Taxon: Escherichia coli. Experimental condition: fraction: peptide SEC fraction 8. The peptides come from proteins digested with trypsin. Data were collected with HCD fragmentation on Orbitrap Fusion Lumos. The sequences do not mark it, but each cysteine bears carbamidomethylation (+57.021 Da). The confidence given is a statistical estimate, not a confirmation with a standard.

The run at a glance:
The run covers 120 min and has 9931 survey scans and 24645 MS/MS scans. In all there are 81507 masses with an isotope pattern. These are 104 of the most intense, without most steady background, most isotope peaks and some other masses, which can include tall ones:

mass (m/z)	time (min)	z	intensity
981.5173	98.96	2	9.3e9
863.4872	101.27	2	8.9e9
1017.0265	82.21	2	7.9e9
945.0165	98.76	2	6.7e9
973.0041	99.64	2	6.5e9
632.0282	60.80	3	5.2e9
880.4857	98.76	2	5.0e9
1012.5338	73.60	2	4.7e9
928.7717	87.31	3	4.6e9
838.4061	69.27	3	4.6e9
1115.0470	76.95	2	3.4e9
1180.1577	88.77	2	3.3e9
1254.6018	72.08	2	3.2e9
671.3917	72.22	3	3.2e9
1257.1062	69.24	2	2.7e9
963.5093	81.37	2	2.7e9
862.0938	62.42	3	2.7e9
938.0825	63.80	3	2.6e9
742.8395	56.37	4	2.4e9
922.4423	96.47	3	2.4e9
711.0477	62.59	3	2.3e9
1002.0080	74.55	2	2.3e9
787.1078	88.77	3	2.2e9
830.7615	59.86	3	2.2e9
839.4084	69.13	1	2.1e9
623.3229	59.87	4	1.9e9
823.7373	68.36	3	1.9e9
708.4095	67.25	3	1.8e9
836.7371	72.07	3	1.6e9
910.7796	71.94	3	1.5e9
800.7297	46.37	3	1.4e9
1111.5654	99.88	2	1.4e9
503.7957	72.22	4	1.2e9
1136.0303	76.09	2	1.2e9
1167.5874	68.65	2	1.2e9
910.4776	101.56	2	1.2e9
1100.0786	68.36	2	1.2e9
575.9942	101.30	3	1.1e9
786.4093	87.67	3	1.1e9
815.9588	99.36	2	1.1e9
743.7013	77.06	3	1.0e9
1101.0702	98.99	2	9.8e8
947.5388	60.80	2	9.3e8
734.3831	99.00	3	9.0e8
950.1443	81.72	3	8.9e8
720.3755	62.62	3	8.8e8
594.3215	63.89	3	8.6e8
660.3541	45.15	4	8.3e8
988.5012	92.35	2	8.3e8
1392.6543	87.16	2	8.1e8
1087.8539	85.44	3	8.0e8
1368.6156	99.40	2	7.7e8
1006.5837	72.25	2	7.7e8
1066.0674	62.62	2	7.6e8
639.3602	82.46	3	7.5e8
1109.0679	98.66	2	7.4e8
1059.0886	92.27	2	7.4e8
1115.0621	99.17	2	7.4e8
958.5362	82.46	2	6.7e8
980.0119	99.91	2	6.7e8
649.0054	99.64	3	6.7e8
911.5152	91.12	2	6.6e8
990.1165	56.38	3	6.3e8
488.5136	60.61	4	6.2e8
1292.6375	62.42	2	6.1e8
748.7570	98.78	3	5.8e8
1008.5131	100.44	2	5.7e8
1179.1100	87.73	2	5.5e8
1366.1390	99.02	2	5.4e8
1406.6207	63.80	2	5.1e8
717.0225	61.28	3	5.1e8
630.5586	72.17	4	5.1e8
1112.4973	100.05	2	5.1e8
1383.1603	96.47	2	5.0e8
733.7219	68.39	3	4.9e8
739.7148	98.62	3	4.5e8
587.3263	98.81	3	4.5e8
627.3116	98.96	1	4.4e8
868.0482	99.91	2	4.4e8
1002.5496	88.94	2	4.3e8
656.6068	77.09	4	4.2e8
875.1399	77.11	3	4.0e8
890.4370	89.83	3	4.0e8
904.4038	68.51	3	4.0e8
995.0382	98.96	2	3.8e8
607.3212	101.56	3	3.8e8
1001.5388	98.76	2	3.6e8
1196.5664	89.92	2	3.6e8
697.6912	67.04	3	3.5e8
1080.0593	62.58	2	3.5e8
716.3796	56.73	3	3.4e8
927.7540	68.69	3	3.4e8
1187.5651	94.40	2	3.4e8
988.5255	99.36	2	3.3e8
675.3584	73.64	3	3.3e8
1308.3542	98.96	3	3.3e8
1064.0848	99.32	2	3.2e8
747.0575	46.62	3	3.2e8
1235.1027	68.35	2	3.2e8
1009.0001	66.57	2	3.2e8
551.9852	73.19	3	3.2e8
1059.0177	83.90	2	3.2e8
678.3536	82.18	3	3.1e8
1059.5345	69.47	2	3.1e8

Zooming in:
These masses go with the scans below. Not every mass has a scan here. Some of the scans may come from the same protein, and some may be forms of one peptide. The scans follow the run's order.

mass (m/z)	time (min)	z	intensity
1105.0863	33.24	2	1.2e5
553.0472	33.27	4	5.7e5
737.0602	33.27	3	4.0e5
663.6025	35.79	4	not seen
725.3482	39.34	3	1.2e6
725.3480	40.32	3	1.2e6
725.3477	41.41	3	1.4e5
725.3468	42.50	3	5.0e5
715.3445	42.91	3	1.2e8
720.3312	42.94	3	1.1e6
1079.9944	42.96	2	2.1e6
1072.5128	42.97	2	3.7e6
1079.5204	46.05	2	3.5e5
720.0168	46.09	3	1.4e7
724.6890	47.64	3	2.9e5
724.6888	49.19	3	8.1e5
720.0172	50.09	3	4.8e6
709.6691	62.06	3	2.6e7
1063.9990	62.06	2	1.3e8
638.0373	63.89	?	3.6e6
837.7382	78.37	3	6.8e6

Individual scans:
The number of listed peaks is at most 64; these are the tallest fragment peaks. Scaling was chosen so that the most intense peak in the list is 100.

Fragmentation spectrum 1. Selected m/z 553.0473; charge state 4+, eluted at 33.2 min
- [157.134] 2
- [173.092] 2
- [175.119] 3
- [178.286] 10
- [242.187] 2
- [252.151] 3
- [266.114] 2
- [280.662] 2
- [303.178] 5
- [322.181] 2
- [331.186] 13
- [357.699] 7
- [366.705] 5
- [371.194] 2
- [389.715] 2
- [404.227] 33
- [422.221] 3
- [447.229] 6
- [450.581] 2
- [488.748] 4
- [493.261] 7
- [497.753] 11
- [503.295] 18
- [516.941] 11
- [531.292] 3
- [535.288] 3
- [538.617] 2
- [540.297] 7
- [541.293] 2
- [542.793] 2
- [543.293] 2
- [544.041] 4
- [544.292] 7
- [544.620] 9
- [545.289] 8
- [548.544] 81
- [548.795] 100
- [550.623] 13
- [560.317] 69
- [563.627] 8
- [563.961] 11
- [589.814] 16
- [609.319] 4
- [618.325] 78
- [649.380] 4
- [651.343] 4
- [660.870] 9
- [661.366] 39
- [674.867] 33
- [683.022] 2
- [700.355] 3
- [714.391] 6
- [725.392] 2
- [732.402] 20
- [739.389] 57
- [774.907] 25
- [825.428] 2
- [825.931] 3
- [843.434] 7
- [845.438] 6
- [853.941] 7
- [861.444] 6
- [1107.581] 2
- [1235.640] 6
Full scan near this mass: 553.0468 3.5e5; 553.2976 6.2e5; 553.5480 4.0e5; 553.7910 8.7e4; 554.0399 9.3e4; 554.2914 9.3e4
Top hit: IIREHEDTLAGIEATGVTQR
Reliability: confident, 99%
Peaks accounted for: 175.119 = y1 | 303.178 = y2 | 404.227 = y3 | 503.295 = y4 | 252.151 = y4++ | 560.317 = y5 | 280.662 = y5++ | 661.366 = y6 | 331.186 = y6++ | 732.402 = y7 | 366.705 = y7++ | 861.444 = y8 | 649.380 = b5 | 389.715 = b6++ | 447.229 = b7++ | 497.753 = b8++ | 1107.581 = b9 | 589.814 = b10++ | 1235.640 = b11 | 618.325 = b11++ | 674.867 = b12++ | 739.389 = b13++ | 493.261 = b13+++ | 774.907 = b14++ | 516.941 = b14+++ | 825.428 = b15++ | 550.623 = b15+++ | 853.941 = b16++ | 543.293 = y5-NH3 | 322.181 = y6-H2O++ | 714.391 = y7-H2O | 357.699 = y7-H2O++ | 843.434 = y8-H2O | 422.221 = y8-H2O++ | 542.793 = y11-H2O++ | 488.748 = b8-H2O++ | 545.289 = b9-H2O++ | 609.319 = b11-H2O++ | 548.544 = p-H2O++++ | 548.795 = p-NH3++++ | 173.092 = internal-AT | 371.194 = internal-AGIE | 825.931 = b15++ isotope

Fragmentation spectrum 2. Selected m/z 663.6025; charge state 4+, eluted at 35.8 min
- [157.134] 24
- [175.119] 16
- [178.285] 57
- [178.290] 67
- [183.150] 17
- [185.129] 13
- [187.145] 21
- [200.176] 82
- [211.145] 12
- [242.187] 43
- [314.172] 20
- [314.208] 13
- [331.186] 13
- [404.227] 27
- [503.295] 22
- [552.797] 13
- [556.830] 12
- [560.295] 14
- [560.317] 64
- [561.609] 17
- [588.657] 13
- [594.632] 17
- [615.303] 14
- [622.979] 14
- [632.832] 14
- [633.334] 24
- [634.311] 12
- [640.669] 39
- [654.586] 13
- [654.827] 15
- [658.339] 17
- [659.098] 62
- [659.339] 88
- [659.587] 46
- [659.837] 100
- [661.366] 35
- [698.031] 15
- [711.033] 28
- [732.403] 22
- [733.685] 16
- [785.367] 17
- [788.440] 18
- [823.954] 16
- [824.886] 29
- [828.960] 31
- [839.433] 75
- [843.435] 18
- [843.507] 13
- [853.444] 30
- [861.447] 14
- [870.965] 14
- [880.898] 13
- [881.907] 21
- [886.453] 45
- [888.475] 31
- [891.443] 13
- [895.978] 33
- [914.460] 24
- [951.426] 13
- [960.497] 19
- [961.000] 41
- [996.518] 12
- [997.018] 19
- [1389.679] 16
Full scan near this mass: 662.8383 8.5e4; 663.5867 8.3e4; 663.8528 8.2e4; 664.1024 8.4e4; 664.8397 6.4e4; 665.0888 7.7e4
Compared with scan 1, this peptide measures about 442.22 Da heavier. Shared peaks include scan 1's y1, y3, y4, y5, y6, y6++, y7 and y8. Shifted by that mass, divided by the ion's charge: scan 1's b11++ to 839.433 (b15++ here), b12++ to 895.978 (b16++ here), b13++ to 960.497 (b17++ here), b13+++ to 640.669 (b17+++ here), b15+++ to 698.031 (b19+++ here).
Top hit: EANKIIREHEDTLAGIEATGVTQR
Reliability: fairly confident, 90%
Peaks accounted for: 175.119 = y1 | 404.227 = y3 | 503.295 = y4 | 560.317 = y5 | 661.366 = y6 | 331.186 = y6++ | 732.403 = y7 | 861.447 = y8 | 839.433 = b15++ | 895.978 = b16++ | 960.497 = b17++ | 640.669 = b17+++ | 698.031 = b19+++ | 843.435 = y8-H2O | 659.098 = p-H2O++++ | 314.172 = internal-IEA | 961.000 = b17++ isotope

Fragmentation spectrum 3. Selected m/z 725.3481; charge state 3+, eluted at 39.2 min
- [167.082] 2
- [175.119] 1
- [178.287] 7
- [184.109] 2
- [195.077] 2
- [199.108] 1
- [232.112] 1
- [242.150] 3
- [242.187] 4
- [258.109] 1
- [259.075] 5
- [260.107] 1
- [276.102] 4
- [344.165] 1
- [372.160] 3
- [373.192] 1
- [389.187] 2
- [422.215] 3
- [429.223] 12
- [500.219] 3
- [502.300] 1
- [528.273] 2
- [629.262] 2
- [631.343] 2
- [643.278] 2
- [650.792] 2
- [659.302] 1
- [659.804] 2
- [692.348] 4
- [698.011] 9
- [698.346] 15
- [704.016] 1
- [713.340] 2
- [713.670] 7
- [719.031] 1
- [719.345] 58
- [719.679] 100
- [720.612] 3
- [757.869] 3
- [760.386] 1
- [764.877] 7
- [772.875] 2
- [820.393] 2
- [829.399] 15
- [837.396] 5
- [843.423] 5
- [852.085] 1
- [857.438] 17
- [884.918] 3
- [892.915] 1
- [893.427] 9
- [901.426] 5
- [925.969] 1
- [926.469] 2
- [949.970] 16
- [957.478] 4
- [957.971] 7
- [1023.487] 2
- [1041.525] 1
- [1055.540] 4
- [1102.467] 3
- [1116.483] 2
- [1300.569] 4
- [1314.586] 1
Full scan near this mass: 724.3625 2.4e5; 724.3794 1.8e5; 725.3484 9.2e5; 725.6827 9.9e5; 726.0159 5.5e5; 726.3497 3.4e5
Top hit: QM[+15.9949]LQEMGREPTPEELAE[+14.0157]R
Reliability: leaning, 80%
Peaks accounted for: 175.119 = y1 | 502.300 = y4 | 631.343 = y5 | 760.386 = y6 | 857.438 = y7 | 429.223 = y7++ | 1055.540 = y9 | 528.273 = y9++ | 764.877 = y13++ | 829.399 = y14++ | 949.970 = y16++ | 1023.487 = y17++ | 276.102 = b2 | 389.187 = b3 | 659.302 = b11++ | 820.393 = y14-H2O++ | 884.918 = y15-NH3++ | 259.075 = b2-NH3 | 372.160 = b3-NH3 | 500.219 = b4-NH3 | 629.262 = b5-NH3 | 1102.467 = b9-NH3 | 1300.569 = b11-NH3 | 650.792 = b11-NH3++ | 704.016 = p-CH4SO+++ | 719.345 = p-H2O+++ | 719.679 = p-NH3+++ | 199.108 = internal-PT | 242.150 = internal-LQ | 258.109 = internal-QE | 659.804 = b11++ isotope

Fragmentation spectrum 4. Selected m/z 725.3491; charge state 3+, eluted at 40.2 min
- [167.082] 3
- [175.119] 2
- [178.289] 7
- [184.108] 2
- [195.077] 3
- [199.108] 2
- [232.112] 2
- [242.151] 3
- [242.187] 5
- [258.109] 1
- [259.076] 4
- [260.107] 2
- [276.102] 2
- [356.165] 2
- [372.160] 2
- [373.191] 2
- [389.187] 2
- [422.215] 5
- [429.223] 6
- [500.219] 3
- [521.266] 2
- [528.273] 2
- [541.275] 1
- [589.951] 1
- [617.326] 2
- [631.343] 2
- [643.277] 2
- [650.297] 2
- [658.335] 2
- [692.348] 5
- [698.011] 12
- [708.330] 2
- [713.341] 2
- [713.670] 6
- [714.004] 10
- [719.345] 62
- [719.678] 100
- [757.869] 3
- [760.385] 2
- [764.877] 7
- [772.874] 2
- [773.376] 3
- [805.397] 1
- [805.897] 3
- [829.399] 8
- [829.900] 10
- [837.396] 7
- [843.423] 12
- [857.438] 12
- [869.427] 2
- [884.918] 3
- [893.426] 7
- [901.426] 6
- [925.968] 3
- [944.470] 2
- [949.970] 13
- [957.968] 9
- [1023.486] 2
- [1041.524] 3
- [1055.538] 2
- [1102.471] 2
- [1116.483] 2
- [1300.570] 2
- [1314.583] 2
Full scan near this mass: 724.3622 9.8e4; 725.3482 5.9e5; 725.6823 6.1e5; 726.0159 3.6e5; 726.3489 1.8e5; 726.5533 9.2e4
Top hit: QM[+15.9949]LQEMGRE[+14.0157]PTPEELAER
Reliability: fairly confident, 90%
Peaks accounted for: 175.119 = y1 | 617.326 = y5 | 843.423 = y7 | 422.215 = y7++ | 944.470 = y8 | 1041.524 = y9 | 521.266 = y9++ | 764.877 = y13++ | 829.399 = y14++ | 893.426 = y15++ | 949.970 = y16++ | 1023.486 = y17++ | 276.102 = b2 | 389.187 = b3 | 884.918 = y15-NH3++ | 259.076 = b2-NH3 | 372.160 = b3-NH3 | 500.219 = b4-NH3 | 1116.483 = b9-NH3 | 1314.583 = b11-NH3 | 719.345 = p-H2O+++ | 719.678 = p-NH3+++ | 199.108 = internal-PT | 242.151 = internal-LQ | 258.109 = internal-QE | 829.900 = y14++ isotope

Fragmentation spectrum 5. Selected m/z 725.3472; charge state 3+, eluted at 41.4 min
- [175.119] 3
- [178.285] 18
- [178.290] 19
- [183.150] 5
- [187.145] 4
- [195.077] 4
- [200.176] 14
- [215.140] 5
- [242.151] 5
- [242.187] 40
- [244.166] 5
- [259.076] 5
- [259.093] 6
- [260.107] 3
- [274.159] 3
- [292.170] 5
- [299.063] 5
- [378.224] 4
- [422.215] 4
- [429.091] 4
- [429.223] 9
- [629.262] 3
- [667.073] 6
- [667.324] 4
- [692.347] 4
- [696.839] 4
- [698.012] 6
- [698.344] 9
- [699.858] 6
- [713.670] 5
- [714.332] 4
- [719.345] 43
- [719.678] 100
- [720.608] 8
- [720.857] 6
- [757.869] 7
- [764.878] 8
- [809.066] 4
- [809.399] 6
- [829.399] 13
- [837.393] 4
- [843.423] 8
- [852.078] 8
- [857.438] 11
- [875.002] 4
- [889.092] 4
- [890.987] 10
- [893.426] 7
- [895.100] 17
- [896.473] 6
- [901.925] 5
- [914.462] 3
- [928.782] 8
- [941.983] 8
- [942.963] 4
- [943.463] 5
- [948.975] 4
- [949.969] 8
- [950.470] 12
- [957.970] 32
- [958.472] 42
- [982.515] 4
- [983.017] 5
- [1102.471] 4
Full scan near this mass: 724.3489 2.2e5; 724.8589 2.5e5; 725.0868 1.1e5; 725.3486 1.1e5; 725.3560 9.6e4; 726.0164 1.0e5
Top hit: unknown

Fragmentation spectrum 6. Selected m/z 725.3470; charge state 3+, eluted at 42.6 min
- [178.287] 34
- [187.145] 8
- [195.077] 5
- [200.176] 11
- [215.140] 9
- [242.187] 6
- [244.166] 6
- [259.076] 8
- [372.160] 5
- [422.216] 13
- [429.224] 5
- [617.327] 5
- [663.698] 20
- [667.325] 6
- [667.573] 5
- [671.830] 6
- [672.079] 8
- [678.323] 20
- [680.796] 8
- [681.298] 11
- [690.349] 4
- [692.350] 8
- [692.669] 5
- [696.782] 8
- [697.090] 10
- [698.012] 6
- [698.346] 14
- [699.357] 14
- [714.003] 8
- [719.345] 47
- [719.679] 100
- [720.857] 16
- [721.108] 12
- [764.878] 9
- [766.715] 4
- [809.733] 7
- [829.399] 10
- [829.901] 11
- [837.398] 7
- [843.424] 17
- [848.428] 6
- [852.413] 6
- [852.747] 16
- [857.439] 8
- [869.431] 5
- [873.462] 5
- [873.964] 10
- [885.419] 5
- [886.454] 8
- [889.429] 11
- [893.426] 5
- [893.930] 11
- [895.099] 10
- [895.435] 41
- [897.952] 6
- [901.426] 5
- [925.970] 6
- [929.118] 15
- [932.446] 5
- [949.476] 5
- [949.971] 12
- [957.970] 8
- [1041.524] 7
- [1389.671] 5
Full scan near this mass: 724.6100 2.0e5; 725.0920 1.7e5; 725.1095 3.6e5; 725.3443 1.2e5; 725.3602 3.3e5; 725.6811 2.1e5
Top hit: QM[+15.9949]LQEMGRE[+14.0157]PTPEELAER
Reliability: doubtful, 25%
Also possible: QM[+15.9949]LQEMGR[+14.0157]EPTPEELAER [doubtful, 15%]
Fragments explained for the first candidate: 617.327 = y5 | 843.424 = y7 | 422.216 = y7++ | 1041.524 = y9 | 699.357 = y12++ | 764.878 = y13++ | 829.399 = y14++ | 893.426 = y15++ | 949.971 = y16++ | 690.349 = y12-H2O++ | 259.076 = b2-NH3 | 372.160 = b3-NH3 | 719.345 = p-H2O+++ | 719.679 = p-NH3+++ | 829.901 = y14++ isotope

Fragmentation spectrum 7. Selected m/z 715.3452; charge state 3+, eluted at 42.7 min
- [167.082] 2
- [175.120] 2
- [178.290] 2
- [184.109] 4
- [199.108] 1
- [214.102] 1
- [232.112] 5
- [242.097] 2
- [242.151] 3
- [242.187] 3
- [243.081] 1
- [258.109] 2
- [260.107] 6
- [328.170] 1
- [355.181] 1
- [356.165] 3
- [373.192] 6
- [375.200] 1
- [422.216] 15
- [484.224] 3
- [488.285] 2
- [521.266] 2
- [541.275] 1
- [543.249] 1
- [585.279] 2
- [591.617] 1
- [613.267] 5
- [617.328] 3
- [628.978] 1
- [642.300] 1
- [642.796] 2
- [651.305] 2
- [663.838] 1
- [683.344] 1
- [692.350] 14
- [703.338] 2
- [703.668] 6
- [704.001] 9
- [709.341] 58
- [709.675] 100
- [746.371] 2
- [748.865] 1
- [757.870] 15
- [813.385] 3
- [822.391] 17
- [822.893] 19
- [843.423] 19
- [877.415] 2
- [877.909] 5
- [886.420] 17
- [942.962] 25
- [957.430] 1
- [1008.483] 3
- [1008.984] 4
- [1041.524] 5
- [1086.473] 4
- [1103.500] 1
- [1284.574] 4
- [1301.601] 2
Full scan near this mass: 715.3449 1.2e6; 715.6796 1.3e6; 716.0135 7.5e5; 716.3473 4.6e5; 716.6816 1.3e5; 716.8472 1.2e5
Relative to scan 4, this peptide measures about 30.01 Da lighter. Recurring here: that scan's y1, y5, y7, y7++, y9 and y9++. Shifted by that mass, divided by the ion's charge: scan 4's y17++ to 1008.483.
Top hit: QMLQEMGREPTPEELAER
Reliability: confident, 99%
Peaks accounted for: 175.120 = y1 | 375.200 = y3 | 488.285 = y4 | 617.328 = y5 | 746.371 = y6 | 843.423 = y7 | 422.216 = y7++ | 1041.524 = y9 | 521.266 = y9++ | 663.838 = y11++ | 692.350 = y12++ | 757.870 = y13++ | 822.391 = y14++ | 886.420 = y15++ | 942.962 = y16++ | 628.978 = y16+++ | 1008.483 = y17++ | 260.107 = b2 | 373.192 = b3 | 1103.500 = b9 | 1301.601 = b11 | 651.305 = b11++ | 683.344 = y12-H2O++ | 748.865 = y13-H2O++ | 813.385 = y14-H2O++ | 877.415 = y15-H2O++ | 877.909 = y15-NH3++ | 242.097 = b2-H2O | 243.081 = b2-NH3 | 355.181 = b3-H2O | 356.165 = b3-NH3 | 484.224 = b4-NH3 | 613.267 = b5-NH3 | 957.430 = b8-NH3 | 1086.473 = b9-NH3 | 543.249 = b9-H2O++ | 1284.574 = b11-NH3 | 642.300 = b11-H2O++ | 642.796 = b11-NH3++ | 232.112 = a2 | 709.341 = p-H2O+++ | 709.675 = p-NH3+++ | 199.108 = internal-PT | 242.151 = internal-LQ | 258.109 = internal-QE | 822.893 = y14++ isotope | 1008.984 = y17++ isotope

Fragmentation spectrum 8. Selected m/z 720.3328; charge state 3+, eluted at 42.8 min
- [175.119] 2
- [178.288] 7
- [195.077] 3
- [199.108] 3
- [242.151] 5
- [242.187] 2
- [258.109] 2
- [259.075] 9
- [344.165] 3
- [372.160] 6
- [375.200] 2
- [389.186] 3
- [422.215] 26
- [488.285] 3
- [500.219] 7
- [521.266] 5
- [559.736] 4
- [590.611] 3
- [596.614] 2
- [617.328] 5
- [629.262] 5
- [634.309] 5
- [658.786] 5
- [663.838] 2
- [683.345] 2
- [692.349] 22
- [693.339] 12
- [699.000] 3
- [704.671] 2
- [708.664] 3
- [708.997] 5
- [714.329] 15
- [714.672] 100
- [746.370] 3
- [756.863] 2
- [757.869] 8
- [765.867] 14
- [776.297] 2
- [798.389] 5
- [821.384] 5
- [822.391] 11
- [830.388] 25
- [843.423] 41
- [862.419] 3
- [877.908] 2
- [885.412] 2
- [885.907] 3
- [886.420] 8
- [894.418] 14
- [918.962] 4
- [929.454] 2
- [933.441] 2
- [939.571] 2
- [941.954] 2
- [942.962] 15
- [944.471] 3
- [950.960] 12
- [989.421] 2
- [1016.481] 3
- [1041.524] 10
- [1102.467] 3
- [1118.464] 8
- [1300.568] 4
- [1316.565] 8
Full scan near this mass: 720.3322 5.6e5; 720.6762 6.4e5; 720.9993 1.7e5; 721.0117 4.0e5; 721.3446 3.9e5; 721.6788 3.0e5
Against scan 7, this peptide measures about 14.96 Da heavier. Recurring here: scan 7's y5, y6, y7, y7++, y9, y9++, y11++ and y12++. Shifted by that mass, divided by the ion's charge: that scan's b9 to 1118.464, b11 to 1316.565, b11++ to 658.786.
Top hit: [-17.0265]-QM[+15.9949]LQEM[+15.9949]GREPTPEELAER
Reliability: confident, 99%
Peaks accounted for: 175.119 = y1 | 375.200 = y3 | 488.285 = y4 | 617.328 = y5 | 746.370 = y6 | 843.423 = y7 | 422.215 = y7++ | 944.471 = y8 | 1041.524 = y9 | 521.266 = y9++ | 663.838 = y11++ | 692.349 = y12++ | 765.867 = y13++ | 830.388 = y14++ | 894.418 = y15++ | 596.614 = y15+++ | 950.960 = y16++ | 634.309 = y16+++ | 259.075 = b2 | 372.160 = b3 | 500.219 = b4 | 629.262 = b5 | 776.297 = b6 | 989.421 = b8 | 1118.464 = b9 | 559.736 = b9++ | 1316.565 = b11 | 658.786 = b11++ | 683.345 = y12-H2O++ | 756.863 = y13-H2O++ | 798.389 = y14-CH4SO++ | 821.384 = y14-H2O++ | 862.419 = y15-CH4SO++ | 885.412 = y15-H2O++ | 885.907 = y15-NH3++ | 918.962 = y16-CH4SO++ | 941.954 = y16-H2O++ | 195.077 = b2-CH4SO | 344.165 = a3 | 699.000 = p-CH4SO+++ | 714.329 = p-H2O+++ | 199.108 = internal-PT | 242.151 = internal-LQ | 258.109 = internal-QE | 389.186 = internal-M[+15.9949]LQ

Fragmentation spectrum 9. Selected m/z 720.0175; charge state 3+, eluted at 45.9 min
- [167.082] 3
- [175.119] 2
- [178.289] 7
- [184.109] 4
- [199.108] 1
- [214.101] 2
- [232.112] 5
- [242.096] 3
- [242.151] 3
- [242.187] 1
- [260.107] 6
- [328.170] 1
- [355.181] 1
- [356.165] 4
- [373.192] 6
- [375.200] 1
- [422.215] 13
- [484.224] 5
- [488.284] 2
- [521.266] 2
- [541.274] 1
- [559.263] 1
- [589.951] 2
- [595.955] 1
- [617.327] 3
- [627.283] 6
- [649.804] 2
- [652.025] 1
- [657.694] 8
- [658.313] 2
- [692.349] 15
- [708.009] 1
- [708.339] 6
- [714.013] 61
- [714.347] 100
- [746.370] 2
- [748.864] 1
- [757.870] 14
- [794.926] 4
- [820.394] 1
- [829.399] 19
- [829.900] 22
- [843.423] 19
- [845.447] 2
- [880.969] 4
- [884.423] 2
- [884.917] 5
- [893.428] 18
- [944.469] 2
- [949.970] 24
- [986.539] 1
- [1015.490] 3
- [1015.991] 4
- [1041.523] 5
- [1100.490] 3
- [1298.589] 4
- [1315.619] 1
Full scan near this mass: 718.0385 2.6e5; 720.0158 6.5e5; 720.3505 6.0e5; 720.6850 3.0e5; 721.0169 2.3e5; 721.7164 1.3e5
Compared with scan 7, the neutral mass is about 14.02 Da heavier. Recurring here: scan 7's y5, y6, y7, y7++, y9, y9++, y12++ and y13++. Moved by the same mass, divided by the ion's charge: that scan's b11 to 1315.619, b11++ to 658.313, y14++ to 829.399, y15++ to 893.428, y16++ to 949.970.
Top hit: QMLQE[+14.0157]MGREPTPEELAER
Reliability: fairly confident, 90%
Peaks accounted for: 175.119 = y1 | 375.200 = y3 | 488.284 = y4 | 617.327 = y5 | 746.370 = y6 | 843.423 = y7 | 422.215 = y7++ | 944.469 = y8 | 1041.523 = y9 | 521.266 = y9++ | 692.349 = y12++ | 757.870 = y13++ | 829.399 = y14++ | 893.428 = y15++ | 595.955 = y15+++ | 949.970 = y16++ | 1015.490 = y17++ | 260.107 = b2 | 373.192 = b3 | 559.263 = b9++ | 1315.619 = b11 | 658.313 = b11++ | 748.864 = y13-H2O++ | 820.394 = y14-H2O++ | 884.423 = y15-H2O++ | 884.917 = y15-NH3++ | 242.096 = b2-H2O | 355.181 = b3-H2O | 356.165 = b3-NH3 | 484.224 = b4-NH3 | 627.283 = b5-NH3 | 1100.490 = b9-NH3 | 1298.589 = b11-NH3 | 649.804 = b11-NH3++ | 232.112 = a2 | 714.013 = p-H2O+++ | 714.347 = p-NH3+++ | 199.108 = internal-PT | 242.151 = internal-LQ | 829.900 = y14++ isotope | 1015.991 = y17++ isotope

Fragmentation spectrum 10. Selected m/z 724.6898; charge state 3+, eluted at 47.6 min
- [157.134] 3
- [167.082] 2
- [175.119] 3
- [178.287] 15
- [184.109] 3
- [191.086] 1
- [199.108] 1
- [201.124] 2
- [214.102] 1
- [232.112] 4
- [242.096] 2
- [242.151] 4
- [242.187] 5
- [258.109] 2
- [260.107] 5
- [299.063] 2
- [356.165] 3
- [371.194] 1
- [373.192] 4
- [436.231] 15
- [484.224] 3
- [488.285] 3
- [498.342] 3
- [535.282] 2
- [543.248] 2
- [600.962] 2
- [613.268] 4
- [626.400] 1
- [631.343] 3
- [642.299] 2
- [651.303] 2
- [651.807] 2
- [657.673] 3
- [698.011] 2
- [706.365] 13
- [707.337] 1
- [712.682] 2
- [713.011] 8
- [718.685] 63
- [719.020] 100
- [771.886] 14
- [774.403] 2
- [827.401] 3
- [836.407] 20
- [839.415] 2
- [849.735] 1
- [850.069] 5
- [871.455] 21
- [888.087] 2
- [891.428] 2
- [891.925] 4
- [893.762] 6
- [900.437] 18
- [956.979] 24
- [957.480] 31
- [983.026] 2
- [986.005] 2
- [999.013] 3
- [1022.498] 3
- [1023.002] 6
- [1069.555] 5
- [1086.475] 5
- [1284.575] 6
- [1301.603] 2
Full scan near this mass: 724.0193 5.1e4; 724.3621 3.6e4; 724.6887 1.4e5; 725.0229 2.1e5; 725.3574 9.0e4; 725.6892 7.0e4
Relative to scan 9, this peptide measures about 14.02 Da heavier. Shared peaks include scan 9's b2, b3, y1 and y4. Moved by the same mass, divided by the ion's charge: scan 9's y5 to 631.343, y14++ to 836.407, y15++ to 900.437, y16++ to 956.979, y17++ to 1022.498.
Top hit: QMLQEMGREPTPE[+14.0157]E[+14.0157]LAER
Reliability: fairly confident, 85%
Peaks accounted for: 175.119 = y1 | 488.285 = y4 | 631.343 = y5 | 774.403 = y6 | 871.455 = y7 | 436.231 = y7++ | 1069.555 = y9 | 535.282 = y9++ | 706.365 = y12++ | 771.886 = y13++ | 836.407 = y14++ | 900.437 = y15++ | 956.979 = y16++ | 1022.498 = y17++ | 260.107 = b2 | 373.192 = b3 | 1301.603 = b11 | 651.303 = b11++ | 827.401 = y14-H2O++ | 891.428 = y15-H2O++ | 891.925 = y15-NH3++ | 242.096 = b2-H2O | 356.165 = b3-NH3 | 484.224 = b4-NH3 | 613.268 = b5-NH3 | 1086.475 = b9-NH3 | 543.248 = b9-H2O++ | 1284.575 = b11-NH3 | 642.299 = b11-H2O++ | 232.112 = a2 | 718.685 = p-H2O+++ | 719.020 = p-NH3+++ | 199.108 = internal-PT | 242.151 = internal-LQ | 258.109 = internal-QE | 371.194 = internal-LQE | 651.807 = b11++ isotope | 957.480 = y16++ isotope | 1023.002 = y17++ isotope

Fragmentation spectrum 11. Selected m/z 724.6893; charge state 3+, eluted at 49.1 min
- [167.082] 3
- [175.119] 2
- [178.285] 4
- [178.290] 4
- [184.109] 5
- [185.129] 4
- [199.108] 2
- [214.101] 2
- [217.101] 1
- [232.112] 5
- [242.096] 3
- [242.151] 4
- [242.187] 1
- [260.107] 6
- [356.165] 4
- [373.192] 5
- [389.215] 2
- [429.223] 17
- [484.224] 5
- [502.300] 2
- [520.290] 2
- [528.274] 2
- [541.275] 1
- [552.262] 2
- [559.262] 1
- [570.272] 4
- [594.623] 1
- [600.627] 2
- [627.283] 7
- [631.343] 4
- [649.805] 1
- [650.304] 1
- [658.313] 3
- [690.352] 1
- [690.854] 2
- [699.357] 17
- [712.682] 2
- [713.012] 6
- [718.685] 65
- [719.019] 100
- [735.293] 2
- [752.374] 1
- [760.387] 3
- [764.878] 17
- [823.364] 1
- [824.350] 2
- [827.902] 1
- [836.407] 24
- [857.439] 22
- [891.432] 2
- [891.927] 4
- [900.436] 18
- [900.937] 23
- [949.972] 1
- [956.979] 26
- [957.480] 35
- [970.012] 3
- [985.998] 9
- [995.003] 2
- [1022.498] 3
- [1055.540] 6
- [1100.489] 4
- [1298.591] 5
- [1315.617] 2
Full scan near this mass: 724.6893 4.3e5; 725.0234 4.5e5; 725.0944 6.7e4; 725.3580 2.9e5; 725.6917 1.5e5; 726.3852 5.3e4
Same precursor as scan 10, but 2 min later. A modification may sit on another residue here, which would move the fragments between the two sites. The peaks in common include scan 10's b2, b3, y1, y5, y14++, y15++, y16++ and y17++.
Top hit: QMLQE[+14.0157]MGREPTPEELAE[+14.0157]R
Reliability: fairly confident, 90%
Peaks accounted for: 175.119 = y1 | 389.215 = y3 | 502.300 = y4 | 631.343 = y5 | 760.387 = y6 | 857.439 = y7 | 429.223 = y7++ | 1055.540 = y9 | 528.274 = y9++ | 699.357 = y12++ | 764.878 = y13++ | 836.407 = y14++ | 900.436 = y15++ | 600.627 = y15+++ | 956.979 = y16++ | 1022.498 = y17++ | 260.107 = b2 | 373.192 = b3 | 559.262 = b9++ | 1315.617 = b11 | 658.313 = b11++ | 690.352 = y12-H2O++ | 891.432 = y15-H2O++ | 891.927 = y15-NH3++ | 242.096 = b2-H2O | 356.165 = b3-NH3 | 484.224 = b4-NH3 | 627.283 = b5-NH3 | 1100.489 = b9-NH3 | 1298.591 = b11-NH3 | 649.805 = b11-NH3++ | 232.112 = a2 | 718.685 = p-H2O+++ | 719.019 = p-NH3+++ | 185.129 = internal-LA | 199.108 = internal-PT | 242.151 = internal-LQ | 650.304 = b11-NH3++ isotope | 690.854 = y12-H2O++ isotope | 900.937 = y15++ isotope | 957.480 = y16++ isotope

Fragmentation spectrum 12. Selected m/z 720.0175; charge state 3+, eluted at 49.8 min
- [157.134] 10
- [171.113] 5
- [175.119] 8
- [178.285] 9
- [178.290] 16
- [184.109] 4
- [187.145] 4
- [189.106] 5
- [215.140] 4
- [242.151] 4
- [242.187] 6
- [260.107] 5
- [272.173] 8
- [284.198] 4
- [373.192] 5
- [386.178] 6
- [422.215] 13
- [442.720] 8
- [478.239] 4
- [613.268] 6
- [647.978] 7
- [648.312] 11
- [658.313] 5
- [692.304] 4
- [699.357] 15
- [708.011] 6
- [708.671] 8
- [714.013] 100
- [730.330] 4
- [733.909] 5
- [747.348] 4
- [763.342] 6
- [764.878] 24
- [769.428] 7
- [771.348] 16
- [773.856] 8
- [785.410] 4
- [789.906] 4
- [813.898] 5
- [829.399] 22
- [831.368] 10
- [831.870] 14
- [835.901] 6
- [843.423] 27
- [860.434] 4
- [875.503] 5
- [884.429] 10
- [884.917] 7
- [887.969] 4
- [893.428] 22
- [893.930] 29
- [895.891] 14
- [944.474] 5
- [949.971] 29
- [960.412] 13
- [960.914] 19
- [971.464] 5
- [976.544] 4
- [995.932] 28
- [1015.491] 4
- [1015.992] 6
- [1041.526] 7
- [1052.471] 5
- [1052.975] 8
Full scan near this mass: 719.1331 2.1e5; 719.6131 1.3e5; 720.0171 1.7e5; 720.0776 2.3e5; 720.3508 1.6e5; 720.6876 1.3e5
Top hit: QMLQEMGRE[+14.0157]PTPEELAER
Reliability: tentative, 50%
Also possible: QMLQEMGR[+14.0157]EPTPEELAER [tentative, 40%]
Fragments explained for the first candidate: 175.119 = y1 | 843.423 = y7 | 422.215 = y7++ | 944.474 = y8 | 1041.526 = y9 | 699.357 = y12++ | 764.878 = y13++ | 829.399 = y14++ | 893.428 = y15++ | 949.971 = y16++ | 1015.491 = y17++ | 260.107 = b2 | 373.192 = b3 | 658.313 = b11++ | 884.429 = y15-H2O++ | 884.917 = y15-NH3++ | 613.268 = b5-NH3 | 714.013 = p-H2O+++ | 242.151 = internal-LQ | 893.930 = y15++ isotope | 1015.992 = y17++ isotope

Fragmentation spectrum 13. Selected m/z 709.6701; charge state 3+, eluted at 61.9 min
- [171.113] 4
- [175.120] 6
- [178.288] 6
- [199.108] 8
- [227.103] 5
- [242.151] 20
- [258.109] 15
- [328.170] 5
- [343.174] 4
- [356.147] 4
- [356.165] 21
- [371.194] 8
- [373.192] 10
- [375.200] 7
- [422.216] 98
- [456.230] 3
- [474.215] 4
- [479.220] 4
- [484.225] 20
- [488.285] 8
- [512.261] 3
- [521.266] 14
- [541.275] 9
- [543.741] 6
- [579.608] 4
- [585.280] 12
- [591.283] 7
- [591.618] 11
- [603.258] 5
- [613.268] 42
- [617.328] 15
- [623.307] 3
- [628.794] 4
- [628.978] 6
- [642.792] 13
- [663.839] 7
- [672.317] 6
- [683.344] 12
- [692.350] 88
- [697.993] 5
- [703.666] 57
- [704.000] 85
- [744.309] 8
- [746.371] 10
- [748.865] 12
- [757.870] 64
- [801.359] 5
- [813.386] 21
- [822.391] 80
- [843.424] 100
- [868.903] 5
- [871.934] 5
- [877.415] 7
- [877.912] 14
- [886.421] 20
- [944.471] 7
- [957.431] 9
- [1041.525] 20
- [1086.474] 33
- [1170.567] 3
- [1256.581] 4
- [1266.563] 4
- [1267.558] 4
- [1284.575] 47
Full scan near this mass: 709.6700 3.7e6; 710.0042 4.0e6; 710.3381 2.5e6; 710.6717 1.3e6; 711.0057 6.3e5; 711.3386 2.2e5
Relative to scan 7, the neutral mass is about 17.03 Da lighter. Recurring here: scan 7's y9, y9++, y11++, y12++, y13++, y14++, y15++ and y16+++. Shifted by that mass, divided by the ion's charge: scan 7's b3 to 356.165, b9 to 1086.474, b11 to 1284.575, b11++ to 642.792.
Top hit: [-17.0265]-QMLQEMGREPTPEELAER
Reliability: confident, 99%
Peaks accounted for: 175.120 = y1 | 375.200 = y3 | 488.285 = y4 | 617.328 = y5 | 746.371 = y6 | 843.424 = y7 | 422.216 = y7++ | 944.471 = y8 | 1041.525 = y9 | 521.266 = y9++ | 1170.567 = y10 | 663.839 = y11++ | 692.350 = y12++ | 757.870 = y13++ | 822.391 = y14++ | 886.421 = y15++ | 591.283 = y15+++ | 628.978 = y16+++ | 356.165 = b3 | 484.225 = b4 | 613.268 = b5 | 744.309 = b6 | 957.431 = b8 | 479.220 = b8++ | 1086.474 = b9 | 543.741 = b9++ | 1284.575 = b11 | 642.792 = b11++ | 512.261 = y9-H2O++ | 683.344 = y12-H2O++ | 748.865 = y13-H2O++ | 813.386 = y14-H2O++ | 877.415 = y15-H2O++ | 877.912 = y15-NH3++ | 1266.563 = b11-H2O | 1267.558 = b11-NH3 | 328.170 = a3 | 456.230 = a4 | 1256.581 = a11 | 703.666 = p-H2O+++ | 704.000 = p-NH3+++ | 171.113 = internal-PT-CO | 199.108 = internal-PT | 227.103 = internal-EP | 242.151 = internal-LQ | 258.109 = internal-QE | 343.174 = internal-GRE | 356.147 = internal-PEE | 371.194 = internal-LQE | 373.192 = internal-MLQ | 474.215 = internal-EMGR | 591.618 = y15+++ isotope

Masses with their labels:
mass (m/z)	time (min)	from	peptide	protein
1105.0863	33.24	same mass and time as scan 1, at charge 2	IIREHEDTLAGIEATGVTQR	yciN
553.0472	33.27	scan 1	IIREHEDTLAGIEATGVTQR	yciN
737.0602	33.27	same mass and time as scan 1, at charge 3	IIREHEDTLAGIEATGVTQR	yciN
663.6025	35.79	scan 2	EANKIIREHEDTLAGIEATGVTQR	yciN
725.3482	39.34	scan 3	QM[+15.9949]LQEMGREPTPEELAE[+14.0157]R (uncertain)	rpoD, if the peptide is right
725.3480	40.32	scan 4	QM[+15.9949]LQEMGRE[+14.0157]PTPEELAER	rpoD
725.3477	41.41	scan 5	unknown	-
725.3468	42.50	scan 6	QM[+15.9949]LQEMGRE[+14.0157]PTPEELAER (only a guess)	rpoD, if the peptide is right
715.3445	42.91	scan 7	QMLQEMGREPTPEELAER	rpoD
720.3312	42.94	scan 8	[-17.0265]-QM[+15.9949]LQEM[+15.9949]GREPTPEELAER	rpoD
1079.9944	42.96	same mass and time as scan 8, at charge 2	[-17.0265]-QM[+15.9949]LQEM[+15.9949]GREPTPEELAER	rpoD
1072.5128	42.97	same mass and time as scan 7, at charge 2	QMLQEMGREPTPEELAER	rpoD
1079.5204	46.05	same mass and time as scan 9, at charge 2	QMLQE[+14.0157]MGREPTPEELAER	rpoD
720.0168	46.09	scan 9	QMLQE[+14.0157]MGREPTPEELAER	rpoD
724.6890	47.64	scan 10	QMLQEMGREPTPE[+14.0157]E[+14.0157]LAER	rpoD
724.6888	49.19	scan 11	QMLQE[+14.0157]MGREPTPEELAE[+14.0157]R	rpoD
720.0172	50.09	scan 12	QMLQEMGRE[+14.0157]PTPEELAER (site uncertain)	rpoD
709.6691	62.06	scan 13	[-17.0265]-QMLQEMGREPTPEELAER	rpoD
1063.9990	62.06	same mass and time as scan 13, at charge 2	[-17.0265]-QMLQEMGREPTPEELAER	rpoD
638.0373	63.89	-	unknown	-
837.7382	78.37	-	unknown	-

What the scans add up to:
- Scans 1 and 2: 2 peptides of Protein YciN (yciN, P0AB63). These scans cover residues 16-39 of its 83 residues.